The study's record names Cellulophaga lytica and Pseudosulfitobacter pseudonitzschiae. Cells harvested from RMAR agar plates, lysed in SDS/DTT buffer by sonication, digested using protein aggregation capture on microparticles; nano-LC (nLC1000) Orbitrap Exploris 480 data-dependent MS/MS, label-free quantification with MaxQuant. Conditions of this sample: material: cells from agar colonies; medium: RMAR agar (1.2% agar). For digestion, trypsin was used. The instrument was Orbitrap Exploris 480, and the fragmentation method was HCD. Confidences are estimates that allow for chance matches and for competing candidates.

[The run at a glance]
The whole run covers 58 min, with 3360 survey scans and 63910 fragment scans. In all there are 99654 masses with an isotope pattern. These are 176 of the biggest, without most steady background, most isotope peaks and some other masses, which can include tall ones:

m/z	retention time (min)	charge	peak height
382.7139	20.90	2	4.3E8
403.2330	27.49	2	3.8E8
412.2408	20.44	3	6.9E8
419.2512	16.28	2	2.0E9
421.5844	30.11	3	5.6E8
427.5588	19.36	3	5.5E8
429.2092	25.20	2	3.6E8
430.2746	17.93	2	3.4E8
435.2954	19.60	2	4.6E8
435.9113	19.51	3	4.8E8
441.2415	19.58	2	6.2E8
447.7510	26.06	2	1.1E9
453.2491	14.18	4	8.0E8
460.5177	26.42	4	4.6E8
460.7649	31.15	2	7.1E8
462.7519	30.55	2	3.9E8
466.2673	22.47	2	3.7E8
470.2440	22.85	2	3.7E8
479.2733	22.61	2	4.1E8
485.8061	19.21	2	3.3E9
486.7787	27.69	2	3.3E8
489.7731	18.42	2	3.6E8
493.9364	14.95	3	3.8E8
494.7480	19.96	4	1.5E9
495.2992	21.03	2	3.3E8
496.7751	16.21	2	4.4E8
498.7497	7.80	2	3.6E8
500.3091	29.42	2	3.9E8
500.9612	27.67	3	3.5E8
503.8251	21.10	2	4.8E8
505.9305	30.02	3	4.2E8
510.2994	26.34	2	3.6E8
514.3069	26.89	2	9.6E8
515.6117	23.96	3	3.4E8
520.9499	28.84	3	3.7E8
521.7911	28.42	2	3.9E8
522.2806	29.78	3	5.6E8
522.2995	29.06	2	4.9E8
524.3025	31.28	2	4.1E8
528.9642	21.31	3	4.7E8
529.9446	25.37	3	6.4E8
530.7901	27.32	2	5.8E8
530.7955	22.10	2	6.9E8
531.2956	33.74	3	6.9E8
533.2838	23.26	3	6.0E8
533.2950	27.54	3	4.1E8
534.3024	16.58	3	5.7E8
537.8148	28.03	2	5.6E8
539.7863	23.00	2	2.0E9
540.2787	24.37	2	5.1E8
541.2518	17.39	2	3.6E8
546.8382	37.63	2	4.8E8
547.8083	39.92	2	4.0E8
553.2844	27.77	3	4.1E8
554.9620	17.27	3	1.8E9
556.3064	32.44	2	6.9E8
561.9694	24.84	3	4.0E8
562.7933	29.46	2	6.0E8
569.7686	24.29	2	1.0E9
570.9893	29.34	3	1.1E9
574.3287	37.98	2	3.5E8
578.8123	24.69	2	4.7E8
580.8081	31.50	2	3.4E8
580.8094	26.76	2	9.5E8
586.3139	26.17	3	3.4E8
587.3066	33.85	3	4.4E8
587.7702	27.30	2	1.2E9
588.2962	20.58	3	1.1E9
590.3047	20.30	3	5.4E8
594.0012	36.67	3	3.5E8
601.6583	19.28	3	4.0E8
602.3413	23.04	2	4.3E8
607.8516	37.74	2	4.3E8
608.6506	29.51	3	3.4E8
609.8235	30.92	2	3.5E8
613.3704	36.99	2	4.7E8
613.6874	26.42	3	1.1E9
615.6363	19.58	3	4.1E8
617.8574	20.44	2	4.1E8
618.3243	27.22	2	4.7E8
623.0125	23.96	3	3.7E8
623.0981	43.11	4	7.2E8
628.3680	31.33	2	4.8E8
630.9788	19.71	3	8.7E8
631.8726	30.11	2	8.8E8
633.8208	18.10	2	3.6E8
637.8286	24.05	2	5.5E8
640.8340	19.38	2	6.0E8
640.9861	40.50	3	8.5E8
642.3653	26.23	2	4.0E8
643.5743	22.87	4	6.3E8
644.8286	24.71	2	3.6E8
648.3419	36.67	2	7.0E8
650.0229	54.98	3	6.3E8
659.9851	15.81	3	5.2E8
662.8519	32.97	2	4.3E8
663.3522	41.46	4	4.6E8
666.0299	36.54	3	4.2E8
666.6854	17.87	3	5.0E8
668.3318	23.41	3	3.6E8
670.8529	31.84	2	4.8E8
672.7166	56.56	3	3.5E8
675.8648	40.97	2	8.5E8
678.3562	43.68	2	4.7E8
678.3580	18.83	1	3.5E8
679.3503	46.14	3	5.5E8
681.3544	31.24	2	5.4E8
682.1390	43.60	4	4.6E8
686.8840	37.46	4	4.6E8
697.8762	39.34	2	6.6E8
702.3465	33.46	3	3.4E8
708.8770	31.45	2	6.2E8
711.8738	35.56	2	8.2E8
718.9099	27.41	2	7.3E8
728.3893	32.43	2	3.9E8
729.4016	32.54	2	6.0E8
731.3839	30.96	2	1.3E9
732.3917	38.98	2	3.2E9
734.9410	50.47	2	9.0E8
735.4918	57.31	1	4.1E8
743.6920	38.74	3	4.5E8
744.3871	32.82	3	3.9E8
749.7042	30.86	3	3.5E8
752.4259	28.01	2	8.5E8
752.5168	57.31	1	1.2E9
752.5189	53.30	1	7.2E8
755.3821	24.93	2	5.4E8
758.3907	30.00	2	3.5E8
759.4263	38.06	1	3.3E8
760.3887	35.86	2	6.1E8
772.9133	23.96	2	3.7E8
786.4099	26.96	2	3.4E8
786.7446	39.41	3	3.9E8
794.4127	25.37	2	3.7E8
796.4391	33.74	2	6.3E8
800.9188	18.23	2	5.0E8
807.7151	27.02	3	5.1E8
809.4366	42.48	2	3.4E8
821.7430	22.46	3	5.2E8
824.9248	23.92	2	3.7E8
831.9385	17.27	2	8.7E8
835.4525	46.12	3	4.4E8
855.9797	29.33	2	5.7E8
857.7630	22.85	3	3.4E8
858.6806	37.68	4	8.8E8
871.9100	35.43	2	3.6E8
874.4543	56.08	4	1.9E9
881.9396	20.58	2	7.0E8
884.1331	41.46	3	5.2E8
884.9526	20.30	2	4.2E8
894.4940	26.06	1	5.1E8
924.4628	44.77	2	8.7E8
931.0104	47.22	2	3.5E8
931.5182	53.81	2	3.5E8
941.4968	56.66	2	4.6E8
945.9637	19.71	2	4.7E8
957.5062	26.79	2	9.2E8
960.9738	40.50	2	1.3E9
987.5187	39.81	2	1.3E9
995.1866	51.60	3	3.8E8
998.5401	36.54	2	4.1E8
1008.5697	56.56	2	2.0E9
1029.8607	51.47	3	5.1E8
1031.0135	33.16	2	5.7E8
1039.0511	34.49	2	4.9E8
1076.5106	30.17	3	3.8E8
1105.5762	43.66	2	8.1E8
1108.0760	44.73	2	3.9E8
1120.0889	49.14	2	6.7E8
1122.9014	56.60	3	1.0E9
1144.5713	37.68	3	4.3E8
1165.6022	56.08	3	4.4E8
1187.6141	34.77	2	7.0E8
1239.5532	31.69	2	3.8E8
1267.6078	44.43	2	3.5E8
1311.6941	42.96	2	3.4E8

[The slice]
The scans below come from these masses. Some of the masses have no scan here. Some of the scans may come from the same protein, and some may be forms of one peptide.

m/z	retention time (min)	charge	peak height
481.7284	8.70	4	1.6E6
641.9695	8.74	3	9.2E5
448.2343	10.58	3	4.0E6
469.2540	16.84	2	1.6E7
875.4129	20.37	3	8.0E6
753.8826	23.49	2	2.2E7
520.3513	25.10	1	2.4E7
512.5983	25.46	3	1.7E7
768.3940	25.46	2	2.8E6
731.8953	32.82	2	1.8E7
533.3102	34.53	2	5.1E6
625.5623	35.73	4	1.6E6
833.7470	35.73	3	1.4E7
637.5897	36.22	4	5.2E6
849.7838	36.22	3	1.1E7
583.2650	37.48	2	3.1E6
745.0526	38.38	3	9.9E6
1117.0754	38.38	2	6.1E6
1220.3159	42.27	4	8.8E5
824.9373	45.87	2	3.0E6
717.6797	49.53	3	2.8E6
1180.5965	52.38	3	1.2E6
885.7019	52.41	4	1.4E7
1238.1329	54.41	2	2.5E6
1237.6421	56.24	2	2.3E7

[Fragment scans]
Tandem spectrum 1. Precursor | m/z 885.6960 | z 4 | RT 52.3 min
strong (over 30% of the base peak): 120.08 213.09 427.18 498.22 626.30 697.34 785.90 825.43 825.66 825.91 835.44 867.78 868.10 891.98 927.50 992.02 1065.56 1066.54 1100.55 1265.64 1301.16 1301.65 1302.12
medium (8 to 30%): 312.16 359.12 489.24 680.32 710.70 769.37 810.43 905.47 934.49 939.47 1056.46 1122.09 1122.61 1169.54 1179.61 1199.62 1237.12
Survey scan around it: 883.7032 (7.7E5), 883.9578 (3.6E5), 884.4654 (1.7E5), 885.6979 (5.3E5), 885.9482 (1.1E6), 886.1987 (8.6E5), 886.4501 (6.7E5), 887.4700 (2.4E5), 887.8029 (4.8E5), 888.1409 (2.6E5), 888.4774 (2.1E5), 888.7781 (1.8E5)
Candidate: AGLPDVDASLAGDDLFEAIVNEKFLELAHEGQR (confident)
Ion assignments: 120.08 -> imm(F) | 213.09 -> int. PD | 312.16 -> int. PDV | 359.12 -> int. AGDD | 427.18 -> int. PDVD | 489.24 -> y4 | 498.22 -> int. PDVDA | 626.30 -> y5 | 697.34 -> y6 | 710.70 -> y18 3+ | 785.90 -> y13 2+ | 810.43 -> y7 | 835.44 -> y14 2+ | 867.78 -> y23 3+ | 891.98 -> y15 2+ | 905.47 -> y24 3+ | 927.50 -> y16 2+ | 934.49 -> y25 3+ | 939.47 -> b10 | 992.02 -> y17 2+ | 1065.56 -> y18 2+ | 1122.09 -> y19 2+ | 1179.61 -> y20 2+ | 1199.62 -> y10 | 1237.12 -> y21 2+ | 1265.64 -> y22 2+ | 1301.16 -> b25 2+

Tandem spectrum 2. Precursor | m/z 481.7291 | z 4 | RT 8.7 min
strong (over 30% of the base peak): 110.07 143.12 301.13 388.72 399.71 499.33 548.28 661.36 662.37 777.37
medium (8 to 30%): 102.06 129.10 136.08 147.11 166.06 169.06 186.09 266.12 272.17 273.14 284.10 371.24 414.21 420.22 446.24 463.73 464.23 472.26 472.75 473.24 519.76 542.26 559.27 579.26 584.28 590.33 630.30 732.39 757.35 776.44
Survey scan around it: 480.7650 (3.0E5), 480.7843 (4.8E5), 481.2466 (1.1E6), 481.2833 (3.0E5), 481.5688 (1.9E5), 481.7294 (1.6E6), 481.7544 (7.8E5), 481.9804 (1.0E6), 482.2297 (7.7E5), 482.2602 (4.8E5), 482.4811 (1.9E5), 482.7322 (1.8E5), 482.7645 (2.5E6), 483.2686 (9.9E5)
Candidate: GLEHRPFNSESEEHQK (probable)
Ion assignments: 102.06 -> imm(E) | 110.07 -> imm(H) | 129.10 -> y1-H2O | 143.12 -> a2 | 147.11 -> y1 | 519.76 -> b9 2+ | 542.26 -> y13 3+ | 584.28 -> b10 2+ | 757.35 -> y6
Another precursor seems to contribute: YHIQTSGR/2 at m/z 481.25, with 301.13 -> b2 | 414.21 -> b3 | 420.22 -> y4 | 548.28 -> y5 | 661.36 -> y6

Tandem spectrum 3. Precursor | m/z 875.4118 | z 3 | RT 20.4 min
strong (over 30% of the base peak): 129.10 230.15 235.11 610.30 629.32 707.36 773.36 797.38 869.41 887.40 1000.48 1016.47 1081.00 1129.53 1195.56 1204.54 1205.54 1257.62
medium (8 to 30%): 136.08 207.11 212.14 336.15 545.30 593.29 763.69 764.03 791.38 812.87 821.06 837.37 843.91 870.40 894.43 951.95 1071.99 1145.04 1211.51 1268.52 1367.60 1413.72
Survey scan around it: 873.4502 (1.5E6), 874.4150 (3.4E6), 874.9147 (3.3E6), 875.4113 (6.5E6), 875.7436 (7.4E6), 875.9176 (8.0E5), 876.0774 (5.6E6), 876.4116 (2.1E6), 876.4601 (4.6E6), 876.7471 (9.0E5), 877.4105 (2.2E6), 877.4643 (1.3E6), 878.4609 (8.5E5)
Candidate: YATKEEDTSADGVKELNYGTNYR (confident)
Ion assignments: 136.08 -> imm(Y) | 207.11 -> a2 | 212.14 -> int. TK-H2O | 230.15 -> int. TK | 235.11 -> b2 | 336.15 -> b3 | 593.29 -> b5 | 610.30 -> y5 | 629.32 -> y10 2+ | 707.36 -> y12 2+ | 763.69 -> y20 3+ | 764.03 -> y20 3+ isotope | 773.36 -> y6 | 797.38 -> y21 3+ | 812.87 -> b15 2+ | 821.06 -> y22 3+ | 837.37 -> b7 | 843.91 -> y15 2+ | 869.41 -> b16 2+ | 887.40 -> y7 | 894.43 -> y16 2+ | 951.95 -> y17 2+ | 1000.48 -> y8 | 1016.47 -> y18 2+ | 1071.99 -> y19-H2O 2+ | 1081.00 -> y19 2+ | 1129.53 -> y9 | 1145.04 -> y20 2+ | 1195.56 -> y21 2+ | 1211.51 -> b11 | 1257.62 -> y10 | 1268.52 -> b12 | 1367.60 -> b13 | 1413.72 -> y12

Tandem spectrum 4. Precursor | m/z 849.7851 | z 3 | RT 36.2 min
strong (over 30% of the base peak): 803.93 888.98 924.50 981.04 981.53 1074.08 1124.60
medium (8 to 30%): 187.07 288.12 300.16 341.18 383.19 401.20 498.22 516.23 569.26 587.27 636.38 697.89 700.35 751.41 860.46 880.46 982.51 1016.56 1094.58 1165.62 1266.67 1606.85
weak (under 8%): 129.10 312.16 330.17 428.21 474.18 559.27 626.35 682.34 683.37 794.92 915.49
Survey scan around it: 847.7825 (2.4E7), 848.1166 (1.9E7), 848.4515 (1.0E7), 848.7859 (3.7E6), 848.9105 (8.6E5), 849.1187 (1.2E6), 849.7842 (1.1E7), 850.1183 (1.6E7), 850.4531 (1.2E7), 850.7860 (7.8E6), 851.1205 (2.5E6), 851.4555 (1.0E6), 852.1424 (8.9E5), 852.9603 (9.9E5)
Candidate: ADLTDAIAGLPDKTALTEDFRVSK (confident)
Ion assignments: 129.10 -> y1-H2O | 187.07 -> b2 | 288.12 -> int. TDA | 300.16 -> b3 | 312.16 -> int. DLT-H2O | 330.17 -> int. DLT | 341.18 -> int. PDK | 383.19 -> b4-H2O | 401.20 -> b4 | 498.22 -> b5-H2O | 516.23 -> b5 | 559.27 -> a6 | 569.26 -> b6-H2O | 587.27 -> b6 | 626.35 -> int. PDKTAL | 636.38 -> y5 | 682.34 -> b7-H2O | 697.89 -> y12 2+ | 700.35 -> b7 | 751.41 -> y6 | 794.92 -> y14-H2O 2+ | 803.93 -> y14 2+ | 860.46 -> y15 2+ | 880.46 -> y7 | 888.98 -> y16 2+ | 915.49 -> y17-H2O 2+ | 924.50 -> y17 2+ | 981.04 -> y18 2+ | 1016.56 -> y19 2+ | 1074.08 -> y20 2+ | 1094.58 -> y9 | 1124.60 -> y21 2+ | 1165.62 -> y10 | 1266.67 -> y11 | 1606.85 -> y14

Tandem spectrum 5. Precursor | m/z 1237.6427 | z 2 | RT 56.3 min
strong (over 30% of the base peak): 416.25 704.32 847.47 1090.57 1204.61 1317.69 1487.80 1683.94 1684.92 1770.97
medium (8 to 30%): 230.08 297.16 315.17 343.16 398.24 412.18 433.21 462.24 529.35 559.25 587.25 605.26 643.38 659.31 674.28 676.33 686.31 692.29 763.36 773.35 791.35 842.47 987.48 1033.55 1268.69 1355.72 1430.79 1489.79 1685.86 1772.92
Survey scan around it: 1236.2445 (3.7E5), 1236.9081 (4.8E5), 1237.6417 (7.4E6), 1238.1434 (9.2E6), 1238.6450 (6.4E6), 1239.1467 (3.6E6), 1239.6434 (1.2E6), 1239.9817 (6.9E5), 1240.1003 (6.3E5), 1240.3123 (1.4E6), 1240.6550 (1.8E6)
Candidate: GDGIFDVSPVGLINGWGFNLPTAK (confident)
Ion assignments: 230.08 -> b3 | 315.17 -> a4 | 343.16 -> b4 | 398.24 -> y4-H2O | 416.25 -> y4 | 433.21 -> int. DGIF | 587.25 -> b6-H2O | 605.26 -> b6 | 643.38 -> y6 | 676.33 -> a7 | 686.31 -> b7-H2O | 704.32 -> b7 | 763.36 -> a8 | 773.35 -> b8-H2O | 791.35 -> b8 | 842.47 -> y16 2+ | 847.47 -> y8 | 987.48 -> b10 | 1033.55 -> y9 | 1090.57 -> y10 | 1204.61 -> y11 | 1317.69 -> y12 | 1430.79 -> y13 | 1487.80 -> y14 | 1683.94 -> y16 | 1770.97 -> y17

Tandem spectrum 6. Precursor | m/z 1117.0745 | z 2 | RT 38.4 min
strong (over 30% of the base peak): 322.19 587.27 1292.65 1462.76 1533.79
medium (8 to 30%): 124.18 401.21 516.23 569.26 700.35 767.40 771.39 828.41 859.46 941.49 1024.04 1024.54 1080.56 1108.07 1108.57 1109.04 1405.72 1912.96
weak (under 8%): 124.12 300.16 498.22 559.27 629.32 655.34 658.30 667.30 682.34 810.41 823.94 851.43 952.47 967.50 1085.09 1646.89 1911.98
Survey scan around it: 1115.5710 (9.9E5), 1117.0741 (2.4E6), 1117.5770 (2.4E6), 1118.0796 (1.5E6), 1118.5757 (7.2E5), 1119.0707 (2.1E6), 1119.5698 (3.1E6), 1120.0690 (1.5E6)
Relative to scan 4, the neutral mass is about 314.20 Da lighter. Shared peaks include scan 4's b3, b4, b5, b6 and b7. Moved by the same mass, divided by the ion's charge: scan 4's y5 to 322.19 (y2 here), y10 to 851.43 (y7 here), y11 to 952.47 (y8 here), y14 to 1292.65 (y11 here), y17 2+ to 767.40 (y14 2+ here).
Candidate: ADLTDAIAGLPDKTALTEDFR (confident)
Ion assignments: 300.16 -> b3 | 322.19 -> y2 | 401.21 -> b4 | 498.22 -> b5-H2O | 516.23 -> b5 | 559.27 -> a6 | 569.26 -> b6-H2O | 587.27 -> b6 | 667.30 -> y5 | 682.34 -> b7-H2O | 700.35 -> b7 | 767.40 -> y14 2+ | 771.39 -> b8 | 823.94 -> y15 2+ | 828.41 -> b9 | 851.43 -> y7 | 859.46 -> y16 2+ | 941.49 -> b10 | 952.47 -> y8 | 967.50 -> y18 2+ | 1024.04 -> y19 2+ | 1024.54 -> y19 2+ isotope | 1080.56 -> y9 | 1108.07 -> precursor-H2O 2+ | 1108.57 -> precursor-NH3 2+ | 1292.65 -> y11 | 1405.72 -> y12 | 1462.76 -> y13 | 1533.79 -> y14 | 1646.89 -> y15

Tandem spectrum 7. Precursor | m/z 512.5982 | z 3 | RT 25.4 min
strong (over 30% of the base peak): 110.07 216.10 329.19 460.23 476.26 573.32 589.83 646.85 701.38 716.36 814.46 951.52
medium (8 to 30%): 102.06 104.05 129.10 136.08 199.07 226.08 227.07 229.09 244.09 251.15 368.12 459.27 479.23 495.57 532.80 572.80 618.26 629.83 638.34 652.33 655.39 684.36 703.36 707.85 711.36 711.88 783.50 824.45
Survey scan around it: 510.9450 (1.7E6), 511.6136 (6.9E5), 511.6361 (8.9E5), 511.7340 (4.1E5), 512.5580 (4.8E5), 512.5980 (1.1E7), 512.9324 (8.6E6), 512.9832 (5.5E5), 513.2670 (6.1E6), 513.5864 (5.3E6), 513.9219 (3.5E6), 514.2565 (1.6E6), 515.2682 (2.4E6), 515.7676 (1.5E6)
Candidate: NENNIHIQLMGPR (confident)
Ion assignments: 102.06 -> imm(E) | 104.05 -> imm(M) | 110.07 -> imm(H) | 216.10 -> a2 | 226.08 -> b2-H2O | 227.07 -> b2-NH3 | 229.09 -> int. NN | 244.09 -> b2 | 251.15 -> int. IH | 329.19 -> y3 | 460.23 -> y4 | 476.26 -> y8 2+ | 479.23 -> int. NNIH | 532.80 -> y9 2+ | 573.32 -> y5 | 589.83 -> y10 2+ | 638.34 -> y11-NH3 2+ | 646.85 -> y11 2+ | 684.36 -> y6-NH3 | 701.38 -> y6 | 711.36 -> y12 2+ | 814.46 -> y7 | 951.52 -> y8

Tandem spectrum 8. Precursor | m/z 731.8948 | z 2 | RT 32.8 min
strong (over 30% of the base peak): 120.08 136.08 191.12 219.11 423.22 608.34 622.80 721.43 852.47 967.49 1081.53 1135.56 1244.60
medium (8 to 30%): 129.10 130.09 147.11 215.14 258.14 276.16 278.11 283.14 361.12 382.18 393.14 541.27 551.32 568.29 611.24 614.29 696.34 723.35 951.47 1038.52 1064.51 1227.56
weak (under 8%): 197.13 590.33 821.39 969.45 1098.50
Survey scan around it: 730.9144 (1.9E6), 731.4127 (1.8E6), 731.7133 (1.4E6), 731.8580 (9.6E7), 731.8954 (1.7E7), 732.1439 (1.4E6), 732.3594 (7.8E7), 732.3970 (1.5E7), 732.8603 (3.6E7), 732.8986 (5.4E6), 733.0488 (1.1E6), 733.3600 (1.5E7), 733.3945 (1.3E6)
Candidate: LTIPSTADEFGIAK (probable)
Ion assignments: 120.08 -> imm(F) | 129.10 -> y1-H2O | 130.09 -> y1-NH3 | 147.11 -> y1 | 197.13 -> b2-H2O | 215.14 -> b2 | 568.29 -> y11 2+ | 951.47 -> y9 | 1135.56 -> y11
Another precursor seems to contribute: AFYNDMLGKFEK/2 at m/z 731.86, with 219.11 -> b2 | 276.16 -> y2 | 382.18 -> b3 | 423.22 -> y3 | 551.32 -> y4 | 608.34 -> y5 | 611.24 -> b5 | 721.43 -> y6 | 852.47 -> y7 | 967.49 -> y8 | 1081.53 -> y9 | 1244.60 -> y10

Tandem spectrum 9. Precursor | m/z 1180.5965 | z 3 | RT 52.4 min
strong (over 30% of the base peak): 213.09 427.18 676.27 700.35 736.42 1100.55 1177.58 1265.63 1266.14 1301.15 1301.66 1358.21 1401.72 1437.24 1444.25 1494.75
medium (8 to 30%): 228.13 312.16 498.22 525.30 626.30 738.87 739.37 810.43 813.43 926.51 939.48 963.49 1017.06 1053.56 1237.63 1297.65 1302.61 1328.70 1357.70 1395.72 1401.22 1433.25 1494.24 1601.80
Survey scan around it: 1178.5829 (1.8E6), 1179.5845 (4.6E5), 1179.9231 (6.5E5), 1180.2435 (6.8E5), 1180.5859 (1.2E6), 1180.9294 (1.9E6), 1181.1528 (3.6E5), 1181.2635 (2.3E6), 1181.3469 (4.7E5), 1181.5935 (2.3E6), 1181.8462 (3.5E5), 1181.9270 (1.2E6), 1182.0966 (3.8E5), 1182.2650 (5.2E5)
Same neutral mass as scan 1, in a different charge state and at about the same time. The peaks in common include that scan's b10, b25 2+, y5, y7 and y22 2+.
Candidate: AGLPDVDASLAGDDLFEAIVNEKFLELAHEGQR (probable)
Ion assignments: 626.30 -> y5 | 739.37 -> b8 | 810.43 -> y7 | 939.48 -> b10 | 1265.63 -> y22 2+ | 1266.14 -> y22 2+ isotope | 1301.15 -> b25 2+ | 1301.66 -> b25 2+ isotope | 1357.70 -> y24 2+ | 1358.21 -> y24 2+ isotope | 1401.22 -> y25 2+ | 1494.24 -> y27 2+

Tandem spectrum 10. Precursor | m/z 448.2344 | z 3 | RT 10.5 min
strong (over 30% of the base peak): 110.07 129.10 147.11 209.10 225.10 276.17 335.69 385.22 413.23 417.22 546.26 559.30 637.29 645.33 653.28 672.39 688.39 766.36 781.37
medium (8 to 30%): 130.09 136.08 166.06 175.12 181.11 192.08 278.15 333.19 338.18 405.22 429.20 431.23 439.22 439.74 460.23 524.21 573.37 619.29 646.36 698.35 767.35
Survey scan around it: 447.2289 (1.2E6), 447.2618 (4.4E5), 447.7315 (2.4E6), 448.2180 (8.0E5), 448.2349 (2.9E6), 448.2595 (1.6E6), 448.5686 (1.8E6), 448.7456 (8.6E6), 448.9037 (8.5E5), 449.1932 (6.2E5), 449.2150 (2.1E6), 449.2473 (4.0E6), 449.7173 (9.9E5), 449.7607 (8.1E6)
Candidate: HIKDGFVENQR (probable)
Ion assignments: 110.07 -> imm(H) | 175.12 -> y1 | 417.22 -> y3 | 546.26 -> y4 | 645.33 -> y5 | 698.35 -> b6

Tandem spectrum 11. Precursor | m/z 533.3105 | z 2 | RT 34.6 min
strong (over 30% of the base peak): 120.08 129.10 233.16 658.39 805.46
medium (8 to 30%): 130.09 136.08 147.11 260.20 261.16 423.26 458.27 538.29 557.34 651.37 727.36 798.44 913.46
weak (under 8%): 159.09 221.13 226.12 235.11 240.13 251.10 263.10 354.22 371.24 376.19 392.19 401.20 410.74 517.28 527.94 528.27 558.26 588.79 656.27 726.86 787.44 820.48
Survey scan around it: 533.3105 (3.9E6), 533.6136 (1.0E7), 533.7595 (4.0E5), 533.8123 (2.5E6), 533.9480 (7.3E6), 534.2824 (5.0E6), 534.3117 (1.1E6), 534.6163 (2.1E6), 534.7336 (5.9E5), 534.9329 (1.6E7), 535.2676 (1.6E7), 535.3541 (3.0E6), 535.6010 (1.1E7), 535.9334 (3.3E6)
Candidate: FIFTVSPVR (confident)
Ion assignments: 120.08 -> imm(F) | 221.13 -> y4-NH3 2+ | 233.16 -> a2 | 261.16 -> b2 | 354.22 -> y3-NH3 | 371.24 -> y3 | 458.27 -> y4 | 557.34 -> y5 | 658.39 -> y6 | 787.44 -> y7-H2O | 805.46 -> y7
Another precursor seems to contribute: KQWDKDFLDYLK/3 at m/z 533.61, with 147.11 -> y1 | 260.20 -> y2 | 423.26 -> y3 | 538.29 -> y4 | 651.37 -> y5 | 798.44 -> y6 | 913.46 -> y7

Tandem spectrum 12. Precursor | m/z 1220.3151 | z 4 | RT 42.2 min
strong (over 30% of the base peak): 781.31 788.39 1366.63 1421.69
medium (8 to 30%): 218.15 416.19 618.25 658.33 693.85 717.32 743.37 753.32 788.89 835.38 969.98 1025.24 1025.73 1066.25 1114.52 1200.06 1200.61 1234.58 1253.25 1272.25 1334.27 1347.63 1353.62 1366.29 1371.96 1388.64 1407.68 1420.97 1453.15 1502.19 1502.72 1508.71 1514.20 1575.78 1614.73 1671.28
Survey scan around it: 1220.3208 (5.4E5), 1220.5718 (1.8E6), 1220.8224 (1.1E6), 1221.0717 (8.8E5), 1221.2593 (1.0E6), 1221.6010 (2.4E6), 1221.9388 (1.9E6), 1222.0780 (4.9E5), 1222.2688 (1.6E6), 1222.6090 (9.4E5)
Candidate: no confident match

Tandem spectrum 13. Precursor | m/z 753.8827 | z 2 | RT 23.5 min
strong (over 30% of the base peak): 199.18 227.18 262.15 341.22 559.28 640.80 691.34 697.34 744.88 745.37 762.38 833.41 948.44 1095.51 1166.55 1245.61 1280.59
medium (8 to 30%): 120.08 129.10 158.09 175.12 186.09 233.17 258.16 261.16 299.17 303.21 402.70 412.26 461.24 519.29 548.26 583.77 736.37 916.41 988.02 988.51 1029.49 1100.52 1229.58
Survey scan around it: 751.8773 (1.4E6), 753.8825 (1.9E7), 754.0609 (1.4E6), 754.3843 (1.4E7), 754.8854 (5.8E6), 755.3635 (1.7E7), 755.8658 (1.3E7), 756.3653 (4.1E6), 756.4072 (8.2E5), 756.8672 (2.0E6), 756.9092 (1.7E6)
Candidate: LLNAFDAAGDTDRK (confident)
Ion assignments: 120.08 -> imm(F) | 129.10 -> y1-H2O | 158.09 -> int. NA-CO | 186.09 -> int. NA | 199.18 -> a2 | 227.18 -> b2 | 299.17 -> int. LNA | 303.21 -> y2 | 341.22 -> b3 | 412.26 -> b4 | 519.29 -> y4 | 548.26 -> y10 2+ | 583.77 -> y11 2+ | 640.80 -> y12 2+ | 691.34 -> y6 | 697.34 -> y13 2+ | 744.88 -> precursor-H2O 2+ | 745.37 -> precursor-H2O 2+ isotope | 762.38 -> y7 | 833.41 -> y8 | 948.44 -> y9 | 1095.51 -> y10 | 1166.55 -> y11 | 1280.59 -> y12

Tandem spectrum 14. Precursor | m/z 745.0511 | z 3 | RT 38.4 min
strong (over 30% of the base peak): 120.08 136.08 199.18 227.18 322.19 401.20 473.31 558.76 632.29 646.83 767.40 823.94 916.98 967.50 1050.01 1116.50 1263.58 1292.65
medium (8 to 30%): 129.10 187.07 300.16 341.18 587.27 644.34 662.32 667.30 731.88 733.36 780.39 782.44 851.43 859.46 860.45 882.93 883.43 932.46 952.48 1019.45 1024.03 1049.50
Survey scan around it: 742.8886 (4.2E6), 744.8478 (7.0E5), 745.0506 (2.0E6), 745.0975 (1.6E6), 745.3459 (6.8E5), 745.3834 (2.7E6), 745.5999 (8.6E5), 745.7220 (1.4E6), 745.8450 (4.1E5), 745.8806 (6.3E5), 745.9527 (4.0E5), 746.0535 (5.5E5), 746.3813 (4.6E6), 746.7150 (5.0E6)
Same neutral mass as scan 6, at another charge and at about the same time. Recurring here: scan 6's y5, y7, y8, y11, y14 2+, y15 2+, y16 2+ and y18 2+.
Candidate: ADLTDAIAGLPDKTALTEDFR (confident)
Ion assignments: 120.08 -> imm(F) | 187.07 -> b2 | 300.16 -> b3 | 322.19 -> y2 | 401.20 -> b4 | 587.27 -> b6 | 646.83 -> y11 2+ | 667.30 -> y5 | 731.88 -> y13 2+ | 767.40 -> y14 2+ | 780.39 -> y6 | 823.94 -> y15 2+ | 851.43 -> y7 | 859.46 -> y16 2+ | 916.98 -> y17 2+ | 952.48 -> y8 | 967.50 -> y18 2+ | 1292.65 -> y11

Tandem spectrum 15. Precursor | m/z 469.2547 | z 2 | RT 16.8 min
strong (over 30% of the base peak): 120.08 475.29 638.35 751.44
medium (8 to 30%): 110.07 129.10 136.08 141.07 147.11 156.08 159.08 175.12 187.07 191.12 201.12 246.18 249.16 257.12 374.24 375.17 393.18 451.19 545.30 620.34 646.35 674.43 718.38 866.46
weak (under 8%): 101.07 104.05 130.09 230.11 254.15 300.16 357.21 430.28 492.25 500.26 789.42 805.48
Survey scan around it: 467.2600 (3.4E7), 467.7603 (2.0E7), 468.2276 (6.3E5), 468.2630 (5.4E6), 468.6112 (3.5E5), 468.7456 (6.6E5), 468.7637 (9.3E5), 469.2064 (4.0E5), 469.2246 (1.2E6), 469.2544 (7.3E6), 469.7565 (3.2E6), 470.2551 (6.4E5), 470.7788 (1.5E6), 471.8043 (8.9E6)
Candidate: ADIYTQVK (confident)
Ion assignments: 101.07 -> imm(Q) | 129.10 -> y1-H2O | 130.09 -> y1-NH3 | 136.08 -> imm(Y) | 147.11 -> y1 | 159.08 -> a2 | 187.07 -> b2 | 246.18 -> y2 | 300.16 -> b3 | 357.21 -> y3-NH3 | 374.24 -> y3 | 375.17 -> int. YTQ-H2O | 393.18 -> int. YTQ | 475.29 -> y4 | 492.25 -> int. YTQV | 620.34 -> y5-H2O | 638.35 -> y5 | 751.44 -> y6 | 866.46 -> y7

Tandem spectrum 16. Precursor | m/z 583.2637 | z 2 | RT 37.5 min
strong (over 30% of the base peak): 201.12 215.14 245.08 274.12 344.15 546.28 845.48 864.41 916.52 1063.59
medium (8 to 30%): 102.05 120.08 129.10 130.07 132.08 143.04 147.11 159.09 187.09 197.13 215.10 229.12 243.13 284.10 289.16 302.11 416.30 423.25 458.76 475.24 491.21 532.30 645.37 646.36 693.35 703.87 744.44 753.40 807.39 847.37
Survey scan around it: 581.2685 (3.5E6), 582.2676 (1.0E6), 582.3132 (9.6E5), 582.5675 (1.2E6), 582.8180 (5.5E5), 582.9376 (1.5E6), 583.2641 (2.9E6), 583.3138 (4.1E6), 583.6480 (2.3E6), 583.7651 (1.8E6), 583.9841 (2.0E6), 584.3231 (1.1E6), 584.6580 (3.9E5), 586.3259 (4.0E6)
Candidate: DWGNFAWGGR (confident)
Ion assignments: 120.08 -> imm(F) | 159.09 -> imm(W) | 274.12 -> a2 | 284.10 -> b2-H2O | 289.16 -> y3 | 302.11 -> b2 | 475.24 -> y4 | 546.28 -> y5 | 693.35 -> y6 | 807.39 -> y7 | 864.41 -> y8
Another precursor seems to contribute: EIVDEVFATVNDRIK/3 at m/z 583.31, with 147.11 -> y1 | 243.13 -> b2 | 416.30 -> y3 | 744.44 -> y6 | 845.48 -> y7 | 916.52 -> y8 | 1063.59 -> y9

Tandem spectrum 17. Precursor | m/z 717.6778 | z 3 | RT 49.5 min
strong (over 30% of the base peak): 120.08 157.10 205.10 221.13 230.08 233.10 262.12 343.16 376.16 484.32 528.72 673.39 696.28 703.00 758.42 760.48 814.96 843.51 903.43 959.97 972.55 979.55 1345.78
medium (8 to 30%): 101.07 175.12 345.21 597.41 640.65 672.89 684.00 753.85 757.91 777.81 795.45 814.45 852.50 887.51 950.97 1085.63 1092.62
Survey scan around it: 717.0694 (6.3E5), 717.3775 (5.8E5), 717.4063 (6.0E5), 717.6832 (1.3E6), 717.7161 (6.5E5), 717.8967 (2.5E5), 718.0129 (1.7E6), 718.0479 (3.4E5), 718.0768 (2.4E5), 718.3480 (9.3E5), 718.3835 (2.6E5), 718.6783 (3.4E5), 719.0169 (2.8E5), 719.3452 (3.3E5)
Candidate: no reliable match

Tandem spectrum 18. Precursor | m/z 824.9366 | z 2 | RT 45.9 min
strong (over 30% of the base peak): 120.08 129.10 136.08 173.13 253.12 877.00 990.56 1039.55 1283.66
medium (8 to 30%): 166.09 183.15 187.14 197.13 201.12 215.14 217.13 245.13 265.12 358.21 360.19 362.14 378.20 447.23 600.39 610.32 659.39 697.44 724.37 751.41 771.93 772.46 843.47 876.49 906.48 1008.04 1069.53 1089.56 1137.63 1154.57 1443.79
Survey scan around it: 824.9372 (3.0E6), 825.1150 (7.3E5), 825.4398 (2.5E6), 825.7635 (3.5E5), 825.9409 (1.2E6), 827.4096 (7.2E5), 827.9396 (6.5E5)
Candidate: ITYLQKEYPFISF (confident)
Ion assignments: 120.08 -> imm(F) | 136.08 -> imm(Y) | 166.09 -> y1 | 187.14 -> a2 | 197.13 -> b2-H2O | 215.14 -> b2 | 253.12 -> y2 | 358.21 -> int. PFI | 360.19 -> b3-H2O | 378.20 -> b3 | 610.32 -> y5 | 876.49 -> b7 | 1039.55 -> b8 | 1283.66 -> b10

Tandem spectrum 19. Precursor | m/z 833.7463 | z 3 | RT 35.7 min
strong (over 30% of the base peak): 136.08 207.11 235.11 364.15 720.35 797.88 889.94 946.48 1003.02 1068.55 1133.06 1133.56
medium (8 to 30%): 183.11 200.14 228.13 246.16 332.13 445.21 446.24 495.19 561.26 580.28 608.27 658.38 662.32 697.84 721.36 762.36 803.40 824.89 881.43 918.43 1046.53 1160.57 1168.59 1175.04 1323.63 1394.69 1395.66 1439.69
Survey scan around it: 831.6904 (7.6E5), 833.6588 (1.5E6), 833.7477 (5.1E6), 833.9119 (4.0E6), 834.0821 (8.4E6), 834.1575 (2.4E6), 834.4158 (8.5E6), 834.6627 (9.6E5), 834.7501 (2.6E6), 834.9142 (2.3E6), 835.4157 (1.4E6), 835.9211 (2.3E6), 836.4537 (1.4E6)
Candidate: YAEMLLLAAEAYNKDNKDAEAR (confident)
Ion assignments: 136.08 -> imm(Y) | 207.11 -> a2 | 235.11 -> b2 | 246.16 -> y2 | 332.13 -> int. AEM | 364.15 -> b3 | 445.21 -> int. AEML | 446.24 -> y4 | 495.19 -> b4 | 561.26 -> y5 | 580.28 -> a5 | 608.27 -> b5 | 662.32 -> y11 2+ | 697.84 -> y12 2+ | 721.36 -> b6 | 762.36 -> y13 2+ | 797.88 -> y14 2+ | 803.40 -> y7 | 881.43 -> y16-NH3 2+ | 889.94 -> y16 2+ | 918.43 -> y8 | 946.48 -> y17 2+ | 1003.02 -> y18 2+ | 1046.53 -> y9 | 1068.55 -> y19 2+ | 1133.06 -> y20 2+ | 1133.56 -> y20 2+ isotope | 1160.57 -> y10 | 1168.59 -> y21 2+ | 1323.63 -> y11

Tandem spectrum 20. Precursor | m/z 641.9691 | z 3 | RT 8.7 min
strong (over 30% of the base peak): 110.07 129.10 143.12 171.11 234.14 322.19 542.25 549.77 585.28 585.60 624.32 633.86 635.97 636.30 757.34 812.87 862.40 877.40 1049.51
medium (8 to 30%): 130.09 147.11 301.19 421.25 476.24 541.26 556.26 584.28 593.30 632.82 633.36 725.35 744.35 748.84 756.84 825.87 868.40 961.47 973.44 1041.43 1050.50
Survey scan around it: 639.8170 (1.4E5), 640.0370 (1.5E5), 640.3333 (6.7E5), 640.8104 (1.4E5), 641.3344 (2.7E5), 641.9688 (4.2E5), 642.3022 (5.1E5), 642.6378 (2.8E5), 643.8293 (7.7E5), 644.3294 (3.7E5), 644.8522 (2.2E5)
Same neutral mass as scan 2, in a different charge state and at about the same time. Shared peaks include scan 2's b10 2+, y1, y6 and y13 3+.
Candidate: GLEHRPFNSESEEHQK (probable)
Ion assignments: 110.07 -> imm(H) | 129.10 -> y1-H2O | 130.09 -> y1-NH3 | 143.12 -> a2 | 147.11 -> y1 | 171.11 -> b2 | 476.24 -> b8 2+ | 542.25 -> y13 3+ | 584.28 -> b10 2+ | 635.97 -> precursor-H2O 3+ | 636.30 -> precursor-NH3 3+ | 744.35 -> y12 2+ | 756.84 -> b13 2+ | 757.34 -> y6 | 812.87 -> y13 2+ | 868.40 -> y14-H2O 2+ | 877.40 -> y14 2+
Another precursor seems to contribute: IAHVHYVNDSK/2 at m/z 641.83, with 234.14 -> y2 | 322.19 -> b3 | 421.25 -> b4 | 725.35 -> y6 | 862.40 -> y7 | 961.47 -> y8 | 1049.51 -> b9

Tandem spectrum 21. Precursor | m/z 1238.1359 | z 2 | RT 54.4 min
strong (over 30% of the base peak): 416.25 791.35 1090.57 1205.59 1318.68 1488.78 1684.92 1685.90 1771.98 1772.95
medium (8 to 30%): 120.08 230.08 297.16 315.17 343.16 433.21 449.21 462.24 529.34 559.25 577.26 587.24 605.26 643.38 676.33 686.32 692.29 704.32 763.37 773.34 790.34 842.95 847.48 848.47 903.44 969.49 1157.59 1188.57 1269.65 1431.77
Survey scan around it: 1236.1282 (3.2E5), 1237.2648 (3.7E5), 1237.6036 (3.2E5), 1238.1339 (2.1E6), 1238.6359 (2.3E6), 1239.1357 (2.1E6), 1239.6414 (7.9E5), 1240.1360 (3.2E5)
Relative to scan 5, this peptide measures about 0.99 Da heavier. The peaks in common include that scan's b4, b6, b7, b8, y4, y6, y8 and y10. Moved by the same mass: scan 5's y11 to 1205.59, y12 to 1318.68, y13 to 1431.77, y14 to 1488.78, y16 to 1684.92.
Candidate: GDGIFDVSPVGLIN[Deamidated]GWGFNLPTAK (confident)
Ion assignments: 120.08 -> imm(F) | 230.08 -> b3 | 315.17 -> a4 | 343.16 -> b4 | 416.25 -> y4 | 433.21 -> int. DGIF | 449.21 -> int. FDVS | 529.34 -> y5 | 577.26 -> a6 | 587.24 -> b6-H2O | 605.26 -> b6 | 643.38 -> y6 | 676.33 -> a7 | 686.32 -> b7-H2O | 704.32 -> b7 | 763.37 -> a8 | 773.34 -> b8-H2O | 791.35 -> b8 | 842.95 -> y16 2+ | 847.48 -> y8 | 1090.57 -> y10 | 1157.59 -> b12 | 1188.57 -> y11-NH3 | 1205.59 -> y11 | 1318.68 -> y12 | 1431.77 -> y13 | 1488.78 -> y14 | 1684.92 -> y16

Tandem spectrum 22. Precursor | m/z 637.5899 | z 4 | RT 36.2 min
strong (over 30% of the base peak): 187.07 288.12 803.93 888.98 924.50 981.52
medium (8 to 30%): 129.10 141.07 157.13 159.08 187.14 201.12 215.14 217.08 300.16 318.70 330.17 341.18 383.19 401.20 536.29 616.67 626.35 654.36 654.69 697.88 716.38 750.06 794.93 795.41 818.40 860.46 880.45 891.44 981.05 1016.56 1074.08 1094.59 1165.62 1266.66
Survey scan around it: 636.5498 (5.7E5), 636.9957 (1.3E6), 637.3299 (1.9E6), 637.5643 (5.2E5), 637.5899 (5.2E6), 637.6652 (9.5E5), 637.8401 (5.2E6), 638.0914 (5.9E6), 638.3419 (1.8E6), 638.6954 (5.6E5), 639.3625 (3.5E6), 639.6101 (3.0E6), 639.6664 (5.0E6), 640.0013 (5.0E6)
The same neutral mass as scan 4, at another charge and at about the same time. Shared peaks include scan 4's y12 2+, y14 2+, y15 2+, y16 2+, y17 2+, y18 2+, y19 2+ and y20 2+.
Candidate: ADLTDAIAGLPDKTALTEDFRVSK (confident)
Ion assignments: 129.10 -> y1-H2O | 159.08 -> a2 | 187.07 -> b2 | 187.14 -> int. LT-CO | 215.14 -> int. LT | 217.08 -> int. TD | 288.12 -> int. TDA | 300.16 -> b3 | 318.70 -> y5 2+ | 330.17 -> int. DLT | 341.18 -> int. PDK | 383.19 -> b4-H2O | 401.20 -> b4 | 536.29 -> y14 3+ | 616.67 -> y17 3+ | 626.35 -> int. PDKTAL | 654.36 -> y18 3+ | 697.88 -> y12 2+ | 716.38 -> y20 3+ | 750.06 -> y21 3+ | 794.93 -> y14-H2O 2+ | 795.41 -> y14-NH3 2+ | 803.93 -> y14 2+ | 860.46 -> y15 2+ | 880.45 -> y7 | 888.98 -> y16 2+ | 924.50 -> y17 2+ | 981.05 -> y18 2+ | 981.52 -> y8 | 1016.56 -> y19 2+ | 1074.08 -> y20 2+ | 1094.59 -> y9 | 1165.62 -> y10 | 1266.66 -> y11

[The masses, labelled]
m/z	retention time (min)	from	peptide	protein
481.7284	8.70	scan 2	GLEHRPFNSESEEHQK	GSCFA domain protein (F0RBR0)
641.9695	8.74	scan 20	GLEHRPFNSESEEHQK	GSCFA domain protein (F0RBR0)
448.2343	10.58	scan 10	HIKDGFVENQR	GSCFA domain protein (F0RBR0)
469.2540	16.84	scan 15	ADIYTQVK	RagB/SusD domain-containing protein (F0RGW6)
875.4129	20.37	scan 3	YATKEEDTSADGVKELNYGTNYR	RagB/SusD domain-containing protein (F0RGW6)
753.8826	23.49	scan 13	LLNAFDAAGDTDRK	RagB/SusD domain-containing protein (F0RGW6)
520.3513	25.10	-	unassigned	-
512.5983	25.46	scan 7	NENNIHIQLMGPR	RagB/SusD domain-containing protein (F0RGW6)
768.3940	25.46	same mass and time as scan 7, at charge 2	NENNIHIQLMGPR	RagB/SusD domain-containing protein (F0RGW6)
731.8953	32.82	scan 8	LTIPSTADEFGIAK	RagB/SusD domain-containing protein (F0RGW6)
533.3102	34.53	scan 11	FIFTVSPVR	GSCFA domain protein (F0RBR0)
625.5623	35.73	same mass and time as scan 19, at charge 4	YAEMLLLAAEAYNKDNKDAEAR	RagB/SusD domain-containing protein (F0RGW6)
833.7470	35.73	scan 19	YAEMLLLAAEAYNKDNKDAEAR	RagB/SusD domain-containing protein (F0RGW6)
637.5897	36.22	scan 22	ADLTDAIAGLPDKTALTEDFRVSK	RagB/SusD domain-containing protein (F0RGW6)
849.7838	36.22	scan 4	ADLTDAIAGLPDKTALTEDFRVSK	RagB/SusD domain-containing protein (F0RGW6)
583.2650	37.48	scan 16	DWGNFAWGGR	RagB/SusD domain-containing protein (F0RGW6)
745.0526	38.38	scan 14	ADLTDAIAGLPDKTALTEDFR	RagB/SusD domain-containing protein (F0RGW6)
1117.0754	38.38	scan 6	ADLTDAIAGLPDKTALTEDFR	RagB/SusD domain-containing protein (F0RGW6)
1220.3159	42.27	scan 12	unassigned	-
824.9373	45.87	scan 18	ITYLQKEYPFISF	GSCFA domain protein (F0RBR0)
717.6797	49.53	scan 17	unassigned	-
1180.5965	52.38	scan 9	AGLPDVDASLAGDDLFEAIVNEKFLELAHEGQR	RagB/SusD domain-containing protein (F0RGW6)
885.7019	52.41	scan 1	AGLPDVDASLAGDDLFEAIVNEKFLELAHEGQR	RagB/SusD domain-containing protein (F0RGW6)
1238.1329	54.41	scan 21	GDGIFDVSPVGLIN[Deamidated]GWGFNLPTAK	RagB/SusD domain-containing protein (F0RGW6)
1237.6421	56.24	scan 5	GDGIFDVSPVGLINGWGFNLPTAK	RagB/SusD domain-containing protein (F0RGW6)

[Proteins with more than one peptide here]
- Scans 1, 3, 4, 5, 6, 7, 8, 9, 13, 14, 15, 16, 19, 21 and 22: 11 peptides of RagB/SusD domain-containing protein (Celly_2351, F0RGW6). These scans cover residues 165-178, 182-213, 279-339, 377-399, 403-424 and 434-466 of its 514 residues.
- Scans 2, 10, 11, 18 and 20: 4 peptides of GSCFA domain protein (Celly_0692, F0RBR0). These scans cover residues 181-200, 282-297 and 306-318 of its 318 residues.